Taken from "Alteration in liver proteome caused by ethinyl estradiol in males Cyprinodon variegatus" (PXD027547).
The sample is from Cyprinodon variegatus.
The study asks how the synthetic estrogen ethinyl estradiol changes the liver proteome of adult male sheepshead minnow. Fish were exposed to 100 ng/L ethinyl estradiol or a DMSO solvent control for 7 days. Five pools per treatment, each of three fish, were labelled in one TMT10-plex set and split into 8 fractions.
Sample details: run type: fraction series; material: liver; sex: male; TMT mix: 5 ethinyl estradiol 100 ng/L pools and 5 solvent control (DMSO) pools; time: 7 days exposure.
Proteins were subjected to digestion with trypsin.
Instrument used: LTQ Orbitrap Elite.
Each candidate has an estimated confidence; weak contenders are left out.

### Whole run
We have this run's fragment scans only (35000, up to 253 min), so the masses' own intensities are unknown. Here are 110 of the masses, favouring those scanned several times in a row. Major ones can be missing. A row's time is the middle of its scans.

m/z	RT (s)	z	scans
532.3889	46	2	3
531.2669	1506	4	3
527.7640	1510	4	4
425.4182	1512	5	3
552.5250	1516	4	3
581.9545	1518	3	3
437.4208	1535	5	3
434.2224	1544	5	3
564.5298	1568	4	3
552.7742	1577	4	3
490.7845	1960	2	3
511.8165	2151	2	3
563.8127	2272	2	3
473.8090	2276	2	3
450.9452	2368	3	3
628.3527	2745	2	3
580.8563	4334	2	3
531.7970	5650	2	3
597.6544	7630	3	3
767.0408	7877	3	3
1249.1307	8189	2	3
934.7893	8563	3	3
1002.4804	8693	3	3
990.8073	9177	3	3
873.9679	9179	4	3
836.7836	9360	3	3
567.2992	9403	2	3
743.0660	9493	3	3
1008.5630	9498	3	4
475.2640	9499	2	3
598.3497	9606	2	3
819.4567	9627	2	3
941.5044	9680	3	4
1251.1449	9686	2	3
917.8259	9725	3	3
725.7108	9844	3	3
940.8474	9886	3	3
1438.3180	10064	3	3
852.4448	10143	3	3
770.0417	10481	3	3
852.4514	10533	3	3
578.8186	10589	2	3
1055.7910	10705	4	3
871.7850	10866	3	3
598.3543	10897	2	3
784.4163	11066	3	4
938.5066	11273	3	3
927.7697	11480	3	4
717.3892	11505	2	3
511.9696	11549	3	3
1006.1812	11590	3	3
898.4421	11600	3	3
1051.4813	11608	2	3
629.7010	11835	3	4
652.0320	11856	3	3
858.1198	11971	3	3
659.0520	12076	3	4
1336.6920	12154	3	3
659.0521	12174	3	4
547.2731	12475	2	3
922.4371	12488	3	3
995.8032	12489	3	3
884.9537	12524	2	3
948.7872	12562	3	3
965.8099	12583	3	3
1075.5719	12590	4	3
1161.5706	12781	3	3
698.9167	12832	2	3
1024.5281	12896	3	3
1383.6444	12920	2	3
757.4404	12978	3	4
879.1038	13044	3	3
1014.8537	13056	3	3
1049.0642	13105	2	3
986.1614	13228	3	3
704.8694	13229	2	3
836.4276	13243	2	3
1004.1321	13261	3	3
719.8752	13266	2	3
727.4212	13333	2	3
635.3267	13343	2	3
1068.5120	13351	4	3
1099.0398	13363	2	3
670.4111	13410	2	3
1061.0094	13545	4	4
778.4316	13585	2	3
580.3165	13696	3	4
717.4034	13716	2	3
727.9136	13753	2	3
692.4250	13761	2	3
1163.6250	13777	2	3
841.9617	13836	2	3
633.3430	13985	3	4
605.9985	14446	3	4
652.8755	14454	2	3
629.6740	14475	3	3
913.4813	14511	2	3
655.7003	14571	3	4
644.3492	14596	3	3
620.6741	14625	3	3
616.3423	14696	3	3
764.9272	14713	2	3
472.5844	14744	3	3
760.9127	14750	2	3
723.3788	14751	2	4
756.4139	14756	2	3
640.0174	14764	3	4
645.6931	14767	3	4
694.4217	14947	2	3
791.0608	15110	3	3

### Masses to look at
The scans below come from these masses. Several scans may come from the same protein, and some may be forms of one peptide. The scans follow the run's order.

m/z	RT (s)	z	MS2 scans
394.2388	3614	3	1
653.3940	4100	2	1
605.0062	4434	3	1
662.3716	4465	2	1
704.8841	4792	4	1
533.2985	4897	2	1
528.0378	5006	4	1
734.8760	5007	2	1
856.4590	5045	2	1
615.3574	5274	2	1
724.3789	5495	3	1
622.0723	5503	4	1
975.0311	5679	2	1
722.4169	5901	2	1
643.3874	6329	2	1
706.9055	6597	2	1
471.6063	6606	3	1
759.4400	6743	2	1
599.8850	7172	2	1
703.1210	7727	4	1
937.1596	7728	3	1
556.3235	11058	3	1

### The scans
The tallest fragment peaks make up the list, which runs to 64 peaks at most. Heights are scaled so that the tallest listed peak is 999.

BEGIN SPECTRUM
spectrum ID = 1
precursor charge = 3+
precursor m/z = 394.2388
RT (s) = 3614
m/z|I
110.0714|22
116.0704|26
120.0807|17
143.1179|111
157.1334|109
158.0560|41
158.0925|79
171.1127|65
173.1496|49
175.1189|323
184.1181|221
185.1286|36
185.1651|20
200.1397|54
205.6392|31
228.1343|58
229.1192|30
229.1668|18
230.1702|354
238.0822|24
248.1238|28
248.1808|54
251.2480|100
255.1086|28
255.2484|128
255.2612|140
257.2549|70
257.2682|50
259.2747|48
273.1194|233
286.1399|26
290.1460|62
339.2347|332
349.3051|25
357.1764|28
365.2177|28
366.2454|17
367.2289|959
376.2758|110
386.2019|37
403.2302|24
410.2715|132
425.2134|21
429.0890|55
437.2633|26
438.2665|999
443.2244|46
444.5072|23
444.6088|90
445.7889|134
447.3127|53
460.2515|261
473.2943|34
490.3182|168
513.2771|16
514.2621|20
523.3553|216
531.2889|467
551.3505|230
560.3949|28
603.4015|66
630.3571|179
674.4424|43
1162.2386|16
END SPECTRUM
Interpreted peaks:
H immonium	110.0714
int. VA-CO	143.1179
int. AL-CO	157.1334
y1-NH3	158.0925
int. VA	171.1127
y1	175.1189
b1 2+	184.1181
int. AL	185.1286
int. VAG	228.1343
int. ID	229.1192
intact tag	230.1702
y2-NH3	273.1194
int. GID	286.1399
y2	290.1460
a1	339.2347
int. AGID	357.1764
b1	367.2289
y3-NH3	386.2019
y3	403.2302
a2	410.2715
b2	438.2665
y4-NH3	443.2244
y4	460.2515
y5-H2O	513.2771
y5-NH3	514.2621
a3	523.3553
y5	531.2889
b3	551.3505
y6	630.3571
Matches:
1. [+229.1629]-HALVAGIDR [firm]
Source protein: 60S ribosomal protein L27 (A0A3Q2D2Q8)

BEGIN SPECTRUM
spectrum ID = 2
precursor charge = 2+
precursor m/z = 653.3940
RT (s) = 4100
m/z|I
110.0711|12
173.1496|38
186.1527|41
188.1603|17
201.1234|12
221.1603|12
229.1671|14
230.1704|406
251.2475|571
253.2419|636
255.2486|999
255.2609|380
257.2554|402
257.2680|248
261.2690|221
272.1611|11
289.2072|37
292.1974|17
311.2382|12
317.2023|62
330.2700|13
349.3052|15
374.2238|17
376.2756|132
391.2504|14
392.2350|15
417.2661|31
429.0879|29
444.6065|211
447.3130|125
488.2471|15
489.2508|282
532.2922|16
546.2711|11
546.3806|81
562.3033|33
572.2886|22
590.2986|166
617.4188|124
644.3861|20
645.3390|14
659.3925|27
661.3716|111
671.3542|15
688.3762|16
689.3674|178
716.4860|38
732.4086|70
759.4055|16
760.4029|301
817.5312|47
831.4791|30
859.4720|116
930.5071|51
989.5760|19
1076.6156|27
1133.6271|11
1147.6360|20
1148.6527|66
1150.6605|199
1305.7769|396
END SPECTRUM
Interpreted peaks:
intact tag	230.1704
int. TVA	272.1611
a1	289.2072
b1	317.2023
b2	374.2238
y1	376.2756
y2	447.3130
b3	489.2508
y3	546.3806
a4	562.3033
b4-H2O	572.2886
b4	590.2986
y4	617.4188
prec-H2O 2+	644.3861
a5	661.3716
b5-H2O	671.3542
b5	689.3674
y5	716.4860
a6	732.4086
b6	760.4029
y6	817.5312
a7	831.4791
b7	859.4720
b8	930.5071
y8	989.5760
prec	1305.7769
Matches:
1. [+229.1629]-SGDTVAVAK[+229.1629] [firm]
Source protein: Indoleamine 2,3-dioxygenase 1 (A0A3Q2CRU4)

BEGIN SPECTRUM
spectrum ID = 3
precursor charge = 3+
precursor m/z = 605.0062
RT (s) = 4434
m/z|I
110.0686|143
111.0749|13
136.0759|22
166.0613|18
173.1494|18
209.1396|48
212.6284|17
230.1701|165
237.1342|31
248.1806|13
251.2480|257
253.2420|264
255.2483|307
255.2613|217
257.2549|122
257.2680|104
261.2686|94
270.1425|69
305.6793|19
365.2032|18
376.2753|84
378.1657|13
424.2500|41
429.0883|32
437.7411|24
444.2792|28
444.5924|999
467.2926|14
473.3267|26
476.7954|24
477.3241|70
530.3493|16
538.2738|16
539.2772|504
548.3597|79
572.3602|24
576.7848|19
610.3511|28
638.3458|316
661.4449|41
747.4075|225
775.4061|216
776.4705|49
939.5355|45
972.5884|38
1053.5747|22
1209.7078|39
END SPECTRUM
Interpreted peaks:
Y immonium	136.0759
b2 2+	212.6284
intact tag	230.1701
b3 2+	270.1425
y1	376.2753
int. VYD	378.1657
b2	424.2500
b6 2+	437.7411
y2	477.3241
y3-H2O	530.3493
b3	539.2772
y3	548.3597
b8 2+	576.7848
a4	610.3511
b4	638.3458
y4	661.4449
a5	747.4075
b5	775.4061
y5	776.4705
y6	939.5355
Matches:
1. [+229.1629]-GHDVHVYDIATK[+229.1629] [firm]
Source protein: Hemopexin (A0A3Q2CMJ7)

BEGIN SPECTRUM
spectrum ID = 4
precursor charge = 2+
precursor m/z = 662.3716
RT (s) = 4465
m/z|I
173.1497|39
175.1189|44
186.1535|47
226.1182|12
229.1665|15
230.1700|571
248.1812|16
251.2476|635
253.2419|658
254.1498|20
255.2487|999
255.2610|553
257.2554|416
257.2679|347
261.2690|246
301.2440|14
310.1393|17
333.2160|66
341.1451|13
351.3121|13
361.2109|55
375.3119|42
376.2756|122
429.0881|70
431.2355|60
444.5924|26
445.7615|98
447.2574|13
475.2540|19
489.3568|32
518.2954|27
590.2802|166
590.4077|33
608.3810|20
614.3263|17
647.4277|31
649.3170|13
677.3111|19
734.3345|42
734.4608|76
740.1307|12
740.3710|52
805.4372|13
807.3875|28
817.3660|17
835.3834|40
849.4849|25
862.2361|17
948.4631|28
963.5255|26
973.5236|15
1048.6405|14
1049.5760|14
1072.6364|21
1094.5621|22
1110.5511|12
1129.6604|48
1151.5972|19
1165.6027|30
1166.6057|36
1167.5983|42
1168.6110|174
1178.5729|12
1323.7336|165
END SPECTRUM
Interpreted peaks:
intact tag	230.1700
a1	333.2160
b1	361.2109
y1	376.2756
a2	447.2574
b2	475.2540
y2	489.3568
b3	590.2802
y3	590.4077
y4	647.4277
a4	649.3170
b4	677.3111
b5	734.3345
y5	734.4608
a6	807.3875
b6-H2O	817.3660
b6	835.3834
y6	849.4849
b7	948.4631
y7	963.5255
prec	1323.7336
Matches:
1. [+229.1629]-MNDSGTLK[+229.1629] [good]
Source protein: Aspartate dehydrogenase domain-containing protein (A0A3Q2CI61)

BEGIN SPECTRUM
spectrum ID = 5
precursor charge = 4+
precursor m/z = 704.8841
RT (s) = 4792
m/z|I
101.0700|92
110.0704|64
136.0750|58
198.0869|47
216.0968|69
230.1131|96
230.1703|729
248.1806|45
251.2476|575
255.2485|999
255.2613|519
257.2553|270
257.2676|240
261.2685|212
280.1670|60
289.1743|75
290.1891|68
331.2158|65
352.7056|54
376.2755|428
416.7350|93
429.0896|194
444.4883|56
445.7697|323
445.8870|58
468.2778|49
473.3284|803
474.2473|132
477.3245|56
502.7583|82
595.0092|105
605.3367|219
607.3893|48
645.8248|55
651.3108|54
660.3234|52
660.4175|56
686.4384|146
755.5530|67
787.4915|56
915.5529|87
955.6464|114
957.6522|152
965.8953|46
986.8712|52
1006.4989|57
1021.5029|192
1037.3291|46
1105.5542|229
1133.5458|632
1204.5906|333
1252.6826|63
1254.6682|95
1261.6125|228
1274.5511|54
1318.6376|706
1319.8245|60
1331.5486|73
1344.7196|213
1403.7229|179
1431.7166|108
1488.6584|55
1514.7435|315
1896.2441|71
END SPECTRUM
Interpreted peaks:
Q immonium	101.0700
H immonium	110.0704
int. GAT	230.1131
intact tag	230.1703
b4 2+	352.7056
y1	376.2755
b5 2+	416.7350
b2	468.2778
y2	473.3284
b6 2+	474.2473
b7 2+	502.7583
b3	605.3367
b11-NH3 2+	651.3108
y4	686.4384
y5	787.4915
y7	915.5529
a8	1105.5542
b8	1133.5458
b9	1204.5906
b10	1261.6125
b11	1318.6376
a12	1403.7229
b12	1431.7166
b13-H2O	1514.7435
Matches:
1. [+229.1629]-HTHVQDGEAGGITQQIGATNVPK[+229.1629] [firm]
Source protein: Eukaryotic translation initiation factor 5B (A0A3Q2EE39)

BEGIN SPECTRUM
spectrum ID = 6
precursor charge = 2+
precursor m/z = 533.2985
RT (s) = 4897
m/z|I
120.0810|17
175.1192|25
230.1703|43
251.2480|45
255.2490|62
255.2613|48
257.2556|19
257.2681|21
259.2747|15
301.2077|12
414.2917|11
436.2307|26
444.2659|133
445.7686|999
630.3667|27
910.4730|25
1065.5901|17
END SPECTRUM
Interpreted peaks:
F immonium	120.0810
y1	175.1192
intact tag	230.1703
b1	301.2077
b2	414.2917
y3	436.2307
b4	630.3667
prec	1065.5901
Matches:
1. [+229.1629]-ALTDNFR [good]
Source protein: Grancalcin (A0A3Q2CTZ3)

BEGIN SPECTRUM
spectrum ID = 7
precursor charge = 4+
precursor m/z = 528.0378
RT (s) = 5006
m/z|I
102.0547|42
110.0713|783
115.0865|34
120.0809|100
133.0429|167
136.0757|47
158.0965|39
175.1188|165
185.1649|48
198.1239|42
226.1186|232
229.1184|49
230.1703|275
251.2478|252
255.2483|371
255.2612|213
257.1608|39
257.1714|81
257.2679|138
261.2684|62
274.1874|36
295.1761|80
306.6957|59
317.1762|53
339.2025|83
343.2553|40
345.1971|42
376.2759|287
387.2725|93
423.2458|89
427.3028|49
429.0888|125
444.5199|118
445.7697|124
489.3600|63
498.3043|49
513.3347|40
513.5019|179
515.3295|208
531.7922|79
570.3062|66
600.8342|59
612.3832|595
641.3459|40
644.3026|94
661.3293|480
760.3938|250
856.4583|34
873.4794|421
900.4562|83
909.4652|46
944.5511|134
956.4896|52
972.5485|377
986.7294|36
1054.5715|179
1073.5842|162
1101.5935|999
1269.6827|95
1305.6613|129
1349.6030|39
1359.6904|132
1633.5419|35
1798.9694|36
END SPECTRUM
Interpreted peaks:
E immonium	102.0547
H immonium	110.0713
C(cam) immonium	133.0429
y1	175.1188
int. PQ-CO	198.1239
int. PQ	226.1186
int. VE	229.1184
intact tag	230.1703
y2-NH3	257.1608
y2	274.1874
y5 2+	306.6957
int. PQI	339.2025
y3	387.2725
y4-NH3	498.3043
y4	515.3295
b8 2+	600.8342
y5	612.3832
b3-NH3	644.3026
b3	661.3293
b4	760.3938
b5-NH3	856.4583
b5	873.4794
y7	909.4652
a6	944.5511
b6	972.5485
b7	1101.5935
Matches:
1. [+229.1629]-RC[+57.0215]DVIVEVC[+57.0215]HPQIVR [firm]
Source protein: Aspartate dehydrogenase domain-containing protein (A0A3Q2CI61)

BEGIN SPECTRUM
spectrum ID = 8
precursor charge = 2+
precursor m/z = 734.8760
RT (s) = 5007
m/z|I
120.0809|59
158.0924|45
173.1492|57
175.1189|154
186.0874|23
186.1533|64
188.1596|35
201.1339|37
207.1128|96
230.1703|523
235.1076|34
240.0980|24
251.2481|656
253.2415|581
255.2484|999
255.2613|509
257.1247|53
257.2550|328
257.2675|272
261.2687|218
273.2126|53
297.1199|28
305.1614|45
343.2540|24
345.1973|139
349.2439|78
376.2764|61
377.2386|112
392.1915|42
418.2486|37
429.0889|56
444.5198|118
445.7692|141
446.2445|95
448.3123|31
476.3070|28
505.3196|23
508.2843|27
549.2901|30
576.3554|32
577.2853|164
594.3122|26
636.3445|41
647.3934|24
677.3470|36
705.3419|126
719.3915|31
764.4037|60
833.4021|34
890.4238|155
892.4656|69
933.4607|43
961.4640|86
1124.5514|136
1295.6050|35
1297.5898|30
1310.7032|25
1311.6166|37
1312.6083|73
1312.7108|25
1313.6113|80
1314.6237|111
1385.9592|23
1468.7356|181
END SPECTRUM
Interpreted peaks:
F immonium	120.0809
y1-NH3	158.0924
y1	175.1189
intact tag	230.1703
int. QGA	257.1247
y2-NH3	305.1614
b1	345.1973
y3-NH3	392.1915
a2	418.2486
b2	446.2445
y4	508.2843
a3	549.2901
b3	577.2853
y6	636.3445
a4	677.3470
b4	705.3419
y7	764.4037
b5	833.4021
b6	890.4238
y8	892.4656
a7	933.4607
b7	961.4640
y10	1124.5514
prec	1468.7356
Matches:
1. [+229.1629]-DTMQQGAVSFR [firm]
Source protein: Grancalcin (A0A3Q2CTZ3)

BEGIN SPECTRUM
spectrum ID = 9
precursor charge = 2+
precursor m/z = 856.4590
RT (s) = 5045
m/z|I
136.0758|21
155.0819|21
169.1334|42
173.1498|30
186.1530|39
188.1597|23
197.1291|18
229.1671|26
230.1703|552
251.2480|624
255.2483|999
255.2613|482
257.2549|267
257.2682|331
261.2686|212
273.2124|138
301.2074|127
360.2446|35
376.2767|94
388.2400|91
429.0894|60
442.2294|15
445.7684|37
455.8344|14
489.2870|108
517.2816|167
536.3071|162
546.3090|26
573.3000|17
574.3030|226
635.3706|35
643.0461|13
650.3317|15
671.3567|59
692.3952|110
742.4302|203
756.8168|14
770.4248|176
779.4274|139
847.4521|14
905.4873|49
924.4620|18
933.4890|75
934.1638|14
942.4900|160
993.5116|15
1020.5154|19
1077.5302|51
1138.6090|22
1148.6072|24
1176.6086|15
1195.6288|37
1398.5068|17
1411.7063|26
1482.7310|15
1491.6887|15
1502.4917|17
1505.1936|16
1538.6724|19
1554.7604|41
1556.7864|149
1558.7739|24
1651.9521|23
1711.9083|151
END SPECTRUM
Interpreted peaks:
Y immonium	136.0758
intact tag	230.1703
a1	273.2124
b1	301.2074
a2	360.2446
y1	376.2767
b2	388.2400
a3	489.2870
b3	517.2816
y2	536.3071
a4	546.3090
b4	574.3030
y3	635.3706
b5	671.3567
y4	692.3952
a6	742.4302
b6	770.4248
y5	779.4274
prec-H2O 2+	847.4521
a7	905.4873
b7	933.4890
y6	942.4900
b8	1020.5154
b9	1077.5302
y8	1138.6090
a10	1148.6072
b10	1176.6086
y9	1195.6288
y11	1411.7063
prec	1711.9083
Matches:
1. [+229.1629]-ASEGPVYSGVC[+57.0215]K[+229.1629] [firm]
Source protein: Calcium regulated heat stable protein 1 (A0A3Q2CHJ9)

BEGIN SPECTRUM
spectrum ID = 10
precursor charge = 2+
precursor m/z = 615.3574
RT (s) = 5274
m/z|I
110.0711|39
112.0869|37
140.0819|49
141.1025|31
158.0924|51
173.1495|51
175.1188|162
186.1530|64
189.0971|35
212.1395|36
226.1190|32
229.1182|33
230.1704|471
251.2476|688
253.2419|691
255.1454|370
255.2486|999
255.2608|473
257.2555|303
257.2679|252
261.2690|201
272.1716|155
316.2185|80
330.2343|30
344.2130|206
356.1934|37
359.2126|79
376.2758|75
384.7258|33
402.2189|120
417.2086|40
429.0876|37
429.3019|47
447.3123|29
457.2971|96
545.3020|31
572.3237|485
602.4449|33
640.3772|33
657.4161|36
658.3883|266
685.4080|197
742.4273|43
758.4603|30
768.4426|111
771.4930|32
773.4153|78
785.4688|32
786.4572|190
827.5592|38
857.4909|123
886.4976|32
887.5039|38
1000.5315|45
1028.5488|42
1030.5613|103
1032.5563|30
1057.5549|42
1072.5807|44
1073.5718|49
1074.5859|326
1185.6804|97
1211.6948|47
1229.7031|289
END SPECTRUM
Interpreted peaks:
R-NH3 immonium	112.0869
y1-NH3	158.0924
y1	175.1188
intact tag	230.1704
y2-NH3	255.1454
y2	272.1716
a1	316.2185
b1	344.2130
y3-NH3	356.1934
a2	429.3019
b2	457.2971
y5	545.3020
b3	572.3237
y6-H2O	640.3772
a4	657.4161
y6	658.3883
b4	685.4080
a5	758.4603
b5-H2O	768.4426
y7	773.4153
b5	786.4572
b6	857.4909
y8	886.4976
prec	1229.7031
Matches:
1. [+229.1629]-NIDLTATPR [firm]
Source protein: Hemopexin (A0A3Q2CMJ7)

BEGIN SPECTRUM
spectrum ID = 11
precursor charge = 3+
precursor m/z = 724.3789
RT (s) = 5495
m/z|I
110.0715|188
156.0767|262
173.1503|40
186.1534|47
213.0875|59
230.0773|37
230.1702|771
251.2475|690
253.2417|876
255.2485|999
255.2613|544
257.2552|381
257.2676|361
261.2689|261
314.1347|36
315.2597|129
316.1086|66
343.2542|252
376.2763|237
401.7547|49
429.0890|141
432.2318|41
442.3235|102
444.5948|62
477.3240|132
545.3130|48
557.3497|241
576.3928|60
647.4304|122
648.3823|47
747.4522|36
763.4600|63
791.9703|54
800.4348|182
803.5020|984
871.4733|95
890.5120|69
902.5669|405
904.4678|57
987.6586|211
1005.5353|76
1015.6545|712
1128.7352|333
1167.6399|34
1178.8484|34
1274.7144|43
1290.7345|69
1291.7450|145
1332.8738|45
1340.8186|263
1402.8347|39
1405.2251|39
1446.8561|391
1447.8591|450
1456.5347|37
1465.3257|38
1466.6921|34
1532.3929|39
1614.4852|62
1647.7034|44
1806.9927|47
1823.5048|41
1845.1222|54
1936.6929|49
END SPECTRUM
Interpreted peaks:
H immonium	110.0715
y1	156.0767
intact tag	230.1702
int. PDT	314.1347
y2	316.1086
b3	803.5020
b4	902.5669
a5	987.6586
b5	1015.6545
b6	1128.7352
b8	1340.8186
Matches:
1. [+229.1629]-TK[+229.1629]DVLLPDTANDNC[+57.0215]H [firm]
Source protein: Indoleamine 2,3-dioxygenase 1 (A0A3Q2CRU4)

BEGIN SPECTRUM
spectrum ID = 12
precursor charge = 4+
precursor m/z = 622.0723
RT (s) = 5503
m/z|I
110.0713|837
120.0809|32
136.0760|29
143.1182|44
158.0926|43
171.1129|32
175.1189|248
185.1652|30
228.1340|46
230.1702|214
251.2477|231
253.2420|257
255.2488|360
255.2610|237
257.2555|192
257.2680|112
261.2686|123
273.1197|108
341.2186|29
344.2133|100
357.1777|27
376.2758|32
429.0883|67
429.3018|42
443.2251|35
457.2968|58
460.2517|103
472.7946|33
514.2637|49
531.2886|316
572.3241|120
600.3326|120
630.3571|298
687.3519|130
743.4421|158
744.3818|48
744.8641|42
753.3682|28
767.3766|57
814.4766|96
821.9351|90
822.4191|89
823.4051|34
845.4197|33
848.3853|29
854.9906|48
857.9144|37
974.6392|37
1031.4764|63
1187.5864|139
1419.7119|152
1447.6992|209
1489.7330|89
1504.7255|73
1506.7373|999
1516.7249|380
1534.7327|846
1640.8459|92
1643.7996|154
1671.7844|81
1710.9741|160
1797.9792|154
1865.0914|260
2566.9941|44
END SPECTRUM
Compared with scan 1, this peptide measures about 1304.57 Da heavier. The peaks in common include scan 1's y1, y4, y5 and y6. Moved by the same mass: scan 1's b1 to 1671.7844 (b13 here).
Interpreted peaks:
H immonium	110.0713
Y immonium	136.0760
int. VA-CO	143.1182
y1-NH3	158.0926
int. VA	171.1129
y1	175.1189
int. VAG	228.1340
intact tag	230.1702
y2-NH3	273.1197
int. LVAG	341.2186
b1	344.2133
int. AGID	357.1777
a2	429.3018
y4-NH3	443.2251
b2	457.2968
y4	460.2517
y5-NH3	514.2637
y5	531.2886
b3	572.3241
y6	630.3571
b4	687.3519
y7	743.4421
y8	814.4766
b6	845.4197
b8	1031.4764
b9	1187.5864
a11	1419.7119
b11	1447.6992
a12	1506.7373
b12-H2O	1516.7249
b12	1534.7327
y15	1640.8459
a13	1643.7996
b13	1671.7844
Matches:
1. [+229.1629]-NIDDGTADRPYSHALVAGIDR [firm]
Source protein: 60S ribosomal protein L27 (A0A3Q2D2Q8)

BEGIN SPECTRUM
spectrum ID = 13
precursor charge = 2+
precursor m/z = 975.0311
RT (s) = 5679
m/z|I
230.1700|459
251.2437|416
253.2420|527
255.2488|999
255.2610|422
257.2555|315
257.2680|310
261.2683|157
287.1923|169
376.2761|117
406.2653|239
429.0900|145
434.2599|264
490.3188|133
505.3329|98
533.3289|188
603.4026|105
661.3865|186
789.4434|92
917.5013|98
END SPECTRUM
Interpreted peaks:
intact tag	230.1700
b1	287.1923
y1	376.2761
a2	406.2653
b2	434.2599
y2	490.3188
a3	505.3329
b3	533.3289
y3	603.4026
b4	661.3865
b5	789.4434
b6	917.5013
Matches:
1. [+229.1629]-GFVQQQANEDLNK[+229.1629] [firm]
Source protein: Indoleamine 2,3-dioxygenase 1 (A0A3Q2CRU4)

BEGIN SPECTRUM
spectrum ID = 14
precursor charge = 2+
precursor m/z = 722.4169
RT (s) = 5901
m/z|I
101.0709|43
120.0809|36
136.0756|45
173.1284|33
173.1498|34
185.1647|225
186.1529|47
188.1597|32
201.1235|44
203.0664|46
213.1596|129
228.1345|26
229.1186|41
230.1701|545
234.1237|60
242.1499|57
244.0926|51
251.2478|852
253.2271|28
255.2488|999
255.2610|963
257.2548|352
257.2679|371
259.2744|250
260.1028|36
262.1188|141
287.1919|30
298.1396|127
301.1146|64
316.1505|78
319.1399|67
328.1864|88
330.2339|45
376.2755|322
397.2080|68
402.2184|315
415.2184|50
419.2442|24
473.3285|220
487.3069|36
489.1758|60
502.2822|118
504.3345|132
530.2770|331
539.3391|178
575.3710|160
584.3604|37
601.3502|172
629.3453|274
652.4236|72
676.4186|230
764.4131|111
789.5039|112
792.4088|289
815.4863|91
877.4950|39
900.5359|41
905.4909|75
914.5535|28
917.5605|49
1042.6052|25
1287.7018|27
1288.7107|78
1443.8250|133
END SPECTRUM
Interpreted peaks:
Q immonium	101.0709
Y immonium	136.0756
intact tag	230.1701
b1	287.1919
y1	376.2755
b2	402.2184
a3	502.2822
b3	530.2770
y2	539.3391
a4	601.3502
b4	629.3453
y3	652.4236
a5	764.4131
b5	792.4088
y4	815.4863
a6	877.4950
b6	905.4909
y5	914.5535
y6	1042.6052
prec	1443.8250
Matches:
1. [+229.1629]-GDQVYIYK[+229.1629] [firm]
Source protein: Hemopexin (A0A3Q2CMJ7)

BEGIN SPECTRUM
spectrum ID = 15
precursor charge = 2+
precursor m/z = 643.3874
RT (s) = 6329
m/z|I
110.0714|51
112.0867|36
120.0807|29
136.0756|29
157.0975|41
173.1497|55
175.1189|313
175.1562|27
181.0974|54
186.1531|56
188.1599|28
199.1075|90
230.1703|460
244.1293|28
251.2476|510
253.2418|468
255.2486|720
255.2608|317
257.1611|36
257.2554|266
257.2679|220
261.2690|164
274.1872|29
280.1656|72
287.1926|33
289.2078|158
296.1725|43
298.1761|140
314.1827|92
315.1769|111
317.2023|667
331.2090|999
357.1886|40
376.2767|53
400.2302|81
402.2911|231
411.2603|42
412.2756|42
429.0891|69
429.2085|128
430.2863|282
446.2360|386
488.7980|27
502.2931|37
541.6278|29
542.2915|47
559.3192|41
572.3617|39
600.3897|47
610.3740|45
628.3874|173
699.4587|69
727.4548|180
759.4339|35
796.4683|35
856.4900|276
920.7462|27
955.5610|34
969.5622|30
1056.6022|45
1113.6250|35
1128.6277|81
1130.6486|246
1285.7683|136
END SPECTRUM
Interpreted peaks:
R-NH3 immonium	112.0867
int. GV	157.0975
y1	175.1189
int. PT-H2O	181.0974
int. PT	199.1075
intact tag	230.1703
y2-NH3	257.1611
y2	274.1872
y5 2+	280.1656
a1	289.2078
int. PTV	298.1761
y3-NH3	314.1827
b1	317.2023
y3	331.2090
a2	402.2911
int. IPTV	411.2603
b2-H2O	412.2756
y4-NH3	429.2085
b2	430.2863
y4	446.2360
y5-NH3	542.2915
y5	559.3192
a4	600.3897
b4-H2O	610.3740
b4	628.3874
a5	699.4587
b5	727.4548
y7	759.4339
y8	856.4900
b7	955.5610
prec	1285.7683
Matches:
1. [+229.1629]-SIPTVIN[+0.9840]GVR [firm]
Source protein: Indoleamine 2,3-dioxygenase 1 (A0A3Q2CRU4)

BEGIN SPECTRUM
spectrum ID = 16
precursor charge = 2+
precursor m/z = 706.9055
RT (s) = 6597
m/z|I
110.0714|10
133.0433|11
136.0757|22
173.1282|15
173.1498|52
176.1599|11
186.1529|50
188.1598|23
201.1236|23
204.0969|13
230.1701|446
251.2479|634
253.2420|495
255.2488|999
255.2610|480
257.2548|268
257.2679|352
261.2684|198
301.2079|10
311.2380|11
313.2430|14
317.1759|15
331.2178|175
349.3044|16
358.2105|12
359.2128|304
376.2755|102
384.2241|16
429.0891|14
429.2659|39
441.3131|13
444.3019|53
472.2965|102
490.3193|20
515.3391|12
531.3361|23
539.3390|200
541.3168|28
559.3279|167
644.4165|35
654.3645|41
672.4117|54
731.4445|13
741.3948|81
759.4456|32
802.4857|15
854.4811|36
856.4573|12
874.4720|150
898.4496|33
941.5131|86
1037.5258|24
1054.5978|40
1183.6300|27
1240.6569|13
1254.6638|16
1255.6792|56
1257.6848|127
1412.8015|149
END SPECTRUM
Interpreted peaks:
Y immonium	136.0757
intact tag	230.1701
a1	331.2178
b1	359.2128
y1	376.2755
a2	444.3019
b2	472.2965
a3	531.3361
y2	539.3390
b3-H2O	541.3168
b3	559.3279
a4	644.4165
y3	654.3645
b4	672.4117
a5	731.4445
y4	741.3948
b5	759.4456
y5	854.4811
b6-H2O	856.4573
b6	874.4720
y6	941.5131
b7	1037.5258
y7	1054.5978
prec	1412.8015
Matches:
1. [+229.1629]-EISLSDYK[+229.1629] [firm]
Source protein: Peroxiredoxin-1 (A0A3Q2E1H5)

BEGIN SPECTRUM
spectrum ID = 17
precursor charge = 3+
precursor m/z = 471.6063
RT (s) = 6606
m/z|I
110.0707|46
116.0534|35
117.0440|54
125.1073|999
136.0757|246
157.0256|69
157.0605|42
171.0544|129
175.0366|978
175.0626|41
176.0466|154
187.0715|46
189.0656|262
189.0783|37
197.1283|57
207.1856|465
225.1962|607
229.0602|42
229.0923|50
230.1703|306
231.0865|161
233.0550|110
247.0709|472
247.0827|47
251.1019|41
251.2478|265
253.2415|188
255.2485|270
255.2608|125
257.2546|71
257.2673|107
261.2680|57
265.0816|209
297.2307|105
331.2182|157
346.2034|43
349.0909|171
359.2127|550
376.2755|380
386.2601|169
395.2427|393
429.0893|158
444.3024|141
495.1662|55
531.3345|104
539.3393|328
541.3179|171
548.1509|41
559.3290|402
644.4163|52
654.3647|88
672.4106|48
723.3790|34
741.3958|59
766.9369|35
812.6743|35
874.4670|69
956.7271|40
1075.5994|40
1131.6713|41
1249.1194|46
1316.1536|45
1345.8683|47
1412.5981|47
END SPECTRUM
Same neutral mass as scan 16, at another charge and at about the same time. Shared peaks include that scan's b1, b3, b4, b6, y1, y2, y3 and y4.
Interpreted peaks:
Y immonium	136.0757
intact tag	230.1703
a1	331.2182
b1	359.2127
y1	376.2755
a2	444.3024
a3	531.3345
y2	539.3393
b3-H2O	541.3179
b3	559.3290
a4	644.4163
y3	654.3647
b4	672.4106
y4-H2O	723.3790
y4	741.3958
b6	874.4670
Matches:
1. [+229.1629]-EISLSDYK[+229.1629] [firm]
Source protein: Peroxiredoxin-1 (A0A3Q2E1H5)

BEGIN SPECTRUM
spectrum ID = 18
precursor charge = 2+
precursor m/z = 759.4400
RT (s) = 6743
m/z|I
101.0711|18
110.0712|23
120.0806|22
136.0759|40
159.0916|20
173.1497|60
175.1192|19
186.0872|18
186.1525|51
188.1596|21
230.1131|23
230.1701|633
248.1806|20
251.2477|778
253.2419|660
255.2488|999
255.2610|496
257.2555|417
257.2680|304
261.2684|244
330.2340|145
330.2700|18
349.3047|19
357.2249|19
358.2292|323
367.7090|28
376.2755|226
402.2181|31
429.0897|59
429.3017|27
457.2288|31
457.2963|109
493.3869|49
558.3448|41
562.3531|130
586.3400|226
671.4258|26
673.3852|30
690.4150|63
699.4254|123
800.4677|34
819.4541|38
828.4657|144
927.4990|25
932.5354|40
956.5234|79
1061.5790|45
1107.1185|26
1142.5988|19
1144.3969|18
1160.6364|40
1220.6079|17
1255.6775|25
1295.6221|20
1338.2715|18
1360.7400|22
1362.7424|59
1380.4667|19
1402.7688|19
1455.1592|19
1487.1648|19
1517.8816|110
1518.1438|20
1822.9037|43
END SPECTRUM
Interpreted peaks:
Q immonium	101.0711
W immonium	159.0916
intact tag	230.1701
a1	330.2340
b1	358.2292
y1	376.2755
a2	429.3017
b2	457.2963
a3	558.3448
y2	562.3531
b3	586.3400
a4	671.4258
y3-NH3	673.3852
y3	690.4150
b4	699.4254
a5	800.4677
y4	819.4541
b5	828.4657
y5	932.5354
b6	956.5234
y6	1061.5790
b7	1142.5988
y7	1160.6364
Matches:
1. [+229.1629]-QVELEQWK[+229.1629] [firm]
Source protein: Cytochrome c oxidase assembly factor 3 (A0A3Q2DWK2)

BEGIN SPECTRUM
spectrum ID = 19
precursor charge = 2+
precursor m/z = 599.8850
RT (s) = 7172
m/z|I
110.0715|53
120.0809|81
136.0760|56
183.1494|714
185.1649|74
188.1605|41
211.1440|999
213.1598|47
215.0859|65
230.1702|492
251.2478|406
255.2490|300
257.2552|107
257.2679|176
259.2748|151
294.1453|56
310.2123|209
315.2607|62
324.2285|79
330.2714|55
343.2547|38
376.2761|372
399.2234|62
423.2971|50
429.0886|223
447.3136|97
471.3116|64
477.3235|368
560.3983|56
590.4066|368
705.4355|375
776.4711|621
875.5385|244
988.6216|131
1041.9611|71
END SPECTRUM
Interpreted peaks:
a2	183.1494
int. LV-CO	185.1649
b2	211.1440
int. LV	213.1598
intact tag	230.1702
int. PLV	310.2123
b3	324.2285
y1	376.2761
int. LVAD	399.2234
b4	423.2971
y2	477.3235
y3	590.4066
y4	705.4355
y5	776.4711
y6	875.5385
y7	988.6216
Matches:
1. IPLVADLTK[+229.1629] [firm]
Source protein: Peroxiredoxin-1 (A0A3Q2E1H5)

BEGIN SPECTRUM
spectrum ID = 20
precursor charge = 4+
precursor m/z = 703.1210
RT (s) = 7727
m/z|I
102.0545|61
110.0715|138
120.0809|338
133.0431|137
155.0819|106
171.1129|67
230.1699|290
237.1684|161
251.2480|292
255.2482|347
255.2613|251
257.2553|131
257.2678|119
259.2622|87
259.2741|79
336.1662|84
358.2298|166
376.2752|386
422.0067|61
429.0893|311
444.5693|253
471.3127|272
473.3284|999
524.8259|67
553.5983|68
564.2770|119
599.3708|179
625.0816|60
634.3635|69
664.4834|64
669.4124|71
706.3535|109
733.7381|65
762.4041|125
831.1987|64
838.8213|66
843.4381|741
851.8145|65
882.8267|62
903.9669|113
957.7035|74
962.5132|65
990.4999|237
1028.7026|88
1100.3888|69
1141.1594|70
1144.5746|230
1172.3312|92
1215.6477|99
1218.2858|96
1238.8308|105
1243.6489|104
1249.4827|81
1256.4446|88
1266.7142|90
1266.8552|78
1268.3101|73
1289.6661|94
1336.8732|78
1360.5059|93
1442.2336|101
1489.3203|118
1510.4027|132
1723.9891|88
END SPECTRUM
Interpreted peaks:
E immonium	102.0545
H immonium	110.0715
F immonium	120.0809
C(cam) immonium	133.0431
int. PG	155.0819
int. AV	171.1129
intact tag	230.1699
y2 2+	237.1684
int. PTH	336.1662
b1	358.2298
y1	376.2752
b2	471.3127
y2	473.3284
int. PTHLD	564.2770
b3	599.3708
y4	762.4041
b5	843.4381
b14 2+	903.9669
a6	962.5132
b6	990.4999
b8	1144.5746
b9	1243.6489
Matches:
1. [+229.1629]-QIQEDFPGVPTHLDAAVEC[+57.0215]PK[+229.1629] [firm]
Source protein: Hemopexin (A0A3Q2CMJ7)

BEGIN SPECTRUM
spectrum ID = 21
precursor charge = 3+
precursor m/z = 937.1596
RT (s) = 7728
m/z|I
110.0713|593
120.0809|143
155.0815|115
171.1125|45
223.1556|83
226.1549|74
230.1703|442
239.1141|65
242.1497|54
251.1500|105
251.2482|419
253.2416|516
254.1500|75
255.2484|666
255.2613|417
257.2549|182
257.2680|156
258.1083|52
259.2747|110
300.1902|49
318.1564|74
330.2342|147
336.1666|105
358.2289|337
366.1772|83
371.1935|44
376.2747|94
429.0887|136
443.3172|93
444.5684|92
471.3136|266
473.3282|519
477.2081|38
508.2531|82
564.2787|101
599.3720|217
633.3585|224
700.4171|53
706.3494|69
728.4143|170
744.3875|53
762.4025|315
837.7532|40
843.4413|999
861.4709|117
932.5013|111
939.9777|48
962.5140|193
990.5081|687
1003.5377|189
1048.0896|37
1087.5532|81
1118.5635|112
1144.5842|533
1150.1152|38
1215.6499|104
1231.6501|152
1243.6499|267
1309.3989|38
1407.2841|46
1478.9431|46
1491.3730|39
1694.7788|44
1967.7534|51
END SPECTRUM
Same neutral mass as scan 20, at another charge and at about the same time. Shared peaks include scan 20's b3, b5, b6, b8, b9, y1, y2 and y4.
Interpreted peaks:
H immonium	110.0713
F immonium	120.0809
int. PG	155.0815
int. AV	171.1125
int. HL-CO	223.1556
intact tag	230.1703
int. TH	239.1141
int. IQ	242.1497
int. HL	251.1500
int. PGV	254.1500
int. QE	258.1083
int. PTH-H2O	318.1564
a1	330.2342
int. PTH	336.1666
b1	358.2289
int. HLD	366.1772
int. IQE	371.1935
y1	376.2747
a2	443.3172
b2	471.3136
y2	473.3282
int. PTHLD	564.2787
b3	599.3720
y3	633.3585
a4	700.4171
b4	728.4143
y4-H2O	744.3875
y4	762.4025
b5	843.4413
y5	861.4709
y6	932.5013
a6	962.5140
b6	990.5081
y7	1003.5377
b7	1087.5532
y8	1118.5635
b8	1144.5842
a9	1215.6499
y9	1231.6501
b9	1243.6499
Matches:
1. [+229.1629]-QIQEDFPGVPTHLDAAVEC[+57.0215]PK[+229.1629] [firm]
Source protein: Hemopexin (A0A3Q2CMJ7)

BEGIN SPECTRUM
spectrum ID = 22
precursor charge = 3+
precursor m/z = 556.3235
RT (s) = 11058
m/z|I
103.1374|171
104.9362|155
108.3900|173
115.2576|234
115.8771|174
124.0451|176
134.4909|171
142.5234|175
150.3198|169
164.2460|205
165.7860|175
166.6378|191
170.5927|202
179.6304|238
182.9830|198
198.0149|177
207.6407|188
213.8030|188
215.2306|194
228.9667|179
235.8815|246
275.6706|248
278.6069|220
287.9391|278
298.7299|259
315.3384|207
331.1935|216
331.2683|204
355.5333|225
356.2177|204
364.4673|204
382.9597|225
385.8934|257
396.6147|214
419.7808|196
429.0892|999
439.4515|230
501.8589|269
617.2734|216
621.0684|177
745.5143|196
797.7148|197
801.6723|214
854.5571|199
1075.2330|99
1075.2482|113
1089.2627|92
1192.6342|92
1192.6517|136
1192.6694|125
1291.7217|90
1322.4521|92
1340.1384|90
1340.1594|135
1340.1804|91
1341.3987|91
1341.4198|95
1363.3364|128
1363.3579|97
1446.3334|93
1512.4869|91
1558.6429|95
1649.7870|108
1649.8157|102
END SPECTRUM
Interpreted peaks: none
Matches: no confident match

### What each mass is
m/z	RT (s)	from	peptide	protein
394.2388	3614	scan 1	[+229.1629]-HALVAGIDR	60S ribosomal protein L27 (A0A3Q2D2Q8)
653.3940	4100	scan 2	[+229.1629]-SGDTVAVAK[+229.1629]	Indoleamine 2,3-dioxygenase 1 (A0A3Q2CRU4)
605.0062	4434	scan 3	[+229.1629]-GHDVHVYDIATK[+229.1629]	Hemopexin (A0A3Q2CMJ7)
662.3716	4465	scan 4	[+229.1629]-MNDSGTLK[+229.1629]	Aspartate dehydrogenase domain-containing protein (A0A3Q2CI61)
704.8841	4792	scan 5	[+229.1629]-HTHVQDGEAGGITQQIGATNVPK[+229.1629]	Eukaryotic translation initiation factor 5B (A0A3Q2EE39)
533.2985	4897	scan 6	[+229.1629]-ALTDNFR	Grancalcin (A0A3Q2CTZ3)
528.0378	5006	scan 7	[+229.1629]-RC[+57.0215]DVIVEVC[+57.0215]HPQIVR	Aspartate dehydrogenase domain-containing protein (A0A3Q2CI61)
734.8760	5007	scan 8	[+229.1629]-DTMQQGAVSFR	Grancalcin (A0A3Q2CTZ3)
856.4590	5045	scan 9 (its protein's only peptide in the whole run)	[+229.1629]-ASEGPVYSGVC[+57.0215]K[+229.1629]	Calcium regulated heat stable protein 1 (A0A3Q2CHJ9) (rests on one peptide)
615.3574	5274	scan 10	[+229.1629]-NIDLTATPR	Hemopexin (A0A3Q2CMJ7)
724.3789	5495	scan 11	[+229.1629]-TK[+229.1629]DVLLPDTANDNC[+57.0215]H	Indoleamine 2,3-dioxygenase 1 (A0A3Q2CRU4)
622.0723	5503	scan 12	[+229.1629]-NIDDGTADRPYSHALVAGIDR	60S ribosomal protein L27 (A0A3Q2D2Q8)
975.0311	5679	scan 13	[+229.1629]-GFVQQQANEDLNK[+229.1629]	Indoleamine 2,3-dioxygenase 1 (A0A3Q2CRU4)
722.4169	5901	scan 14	[+229.1629]-GDQVYIYK[+229.1629]	Hemopexin (A0A3Q2CMJ7)
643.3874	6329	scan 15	[+229.1629]-SIPTVIN[+0.9840]GVR	Indoleamine 2,3-dioxygenase 1 (A0A3Q2CRU4)
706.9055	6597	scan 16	[+229.1629]-EISLSDYK[+229.1629]	Peroxiredoxin-1 (A0A3Q2E1H5)
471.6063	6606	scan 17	[+229.1629]-EISLSDYK[+229.1629]	Peroxiredoxin-1 (A0A3Q2E1H5)
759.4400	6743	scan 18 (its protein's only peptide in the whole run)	[+229.1629]-QVELEQWK[+229.1629]	Cytochrome c oxidase assembly factor 3 (A0A3Q2DWK2) (rests on one peptide)
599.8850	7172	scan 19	IPLVADLTK[+229.1629]	Peroxiredoxin-1 (A0A3Q2E1H5)
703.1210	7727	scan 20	[+229.1629]-QIQEDFPGVPTHLDAAVEC[+57.0215]PK[+229.1629]	Hemopexin (A0A3Q2CMJ7)
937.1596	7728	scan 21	[+229.1629]-QIQEDFPGVPTHLDAAVEC[+57.0215]PK[+229.1629]	Hemopexin (A0A3Q2CMJ7)
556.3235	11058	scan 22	unlabelled	-

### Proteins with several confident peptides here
- Scans 1 and 12: 2 peptides of 60S ribosomal protein L27 (A0A3Q2D2Q8). These scans cover residues 28-48 of its 136 residues.
- Scans 2, 11, 13 and 15: 4 peptides of Indoleamine 2,3-dioxygenase 1 (A0A3Q2CRU4). These scans cover residues 182-200, 317-329 and 403-417 of its 417 residues.
- Scans 3, 10, 14, 20 and 21: 4 peptides of Hemopexin (A0A3Q2CMJ7). These scans cover residues 128-148, 161-172, 307-314 and 361-369 of its 430 residues.
- Scans 4 and 7: 2 peptides of Aspartate dehydrogenase domain-containing protein (A0A3Q2CI61). These scans cover residues 68-82 and 138-145 of its 278 residues.
- Scans 6 and 8: 2 peptides of Grancalcin (A0A3Q2CTZ3). These scans cover residues 204-210 and 213-223 of its 234 residues.
- Scans 16, 17 and 19: 2 peptides of Peroxiredoxin-1 (A0A3Q2E1H5). These scans cover residues 27-34 and 101-109 of its 197 residues.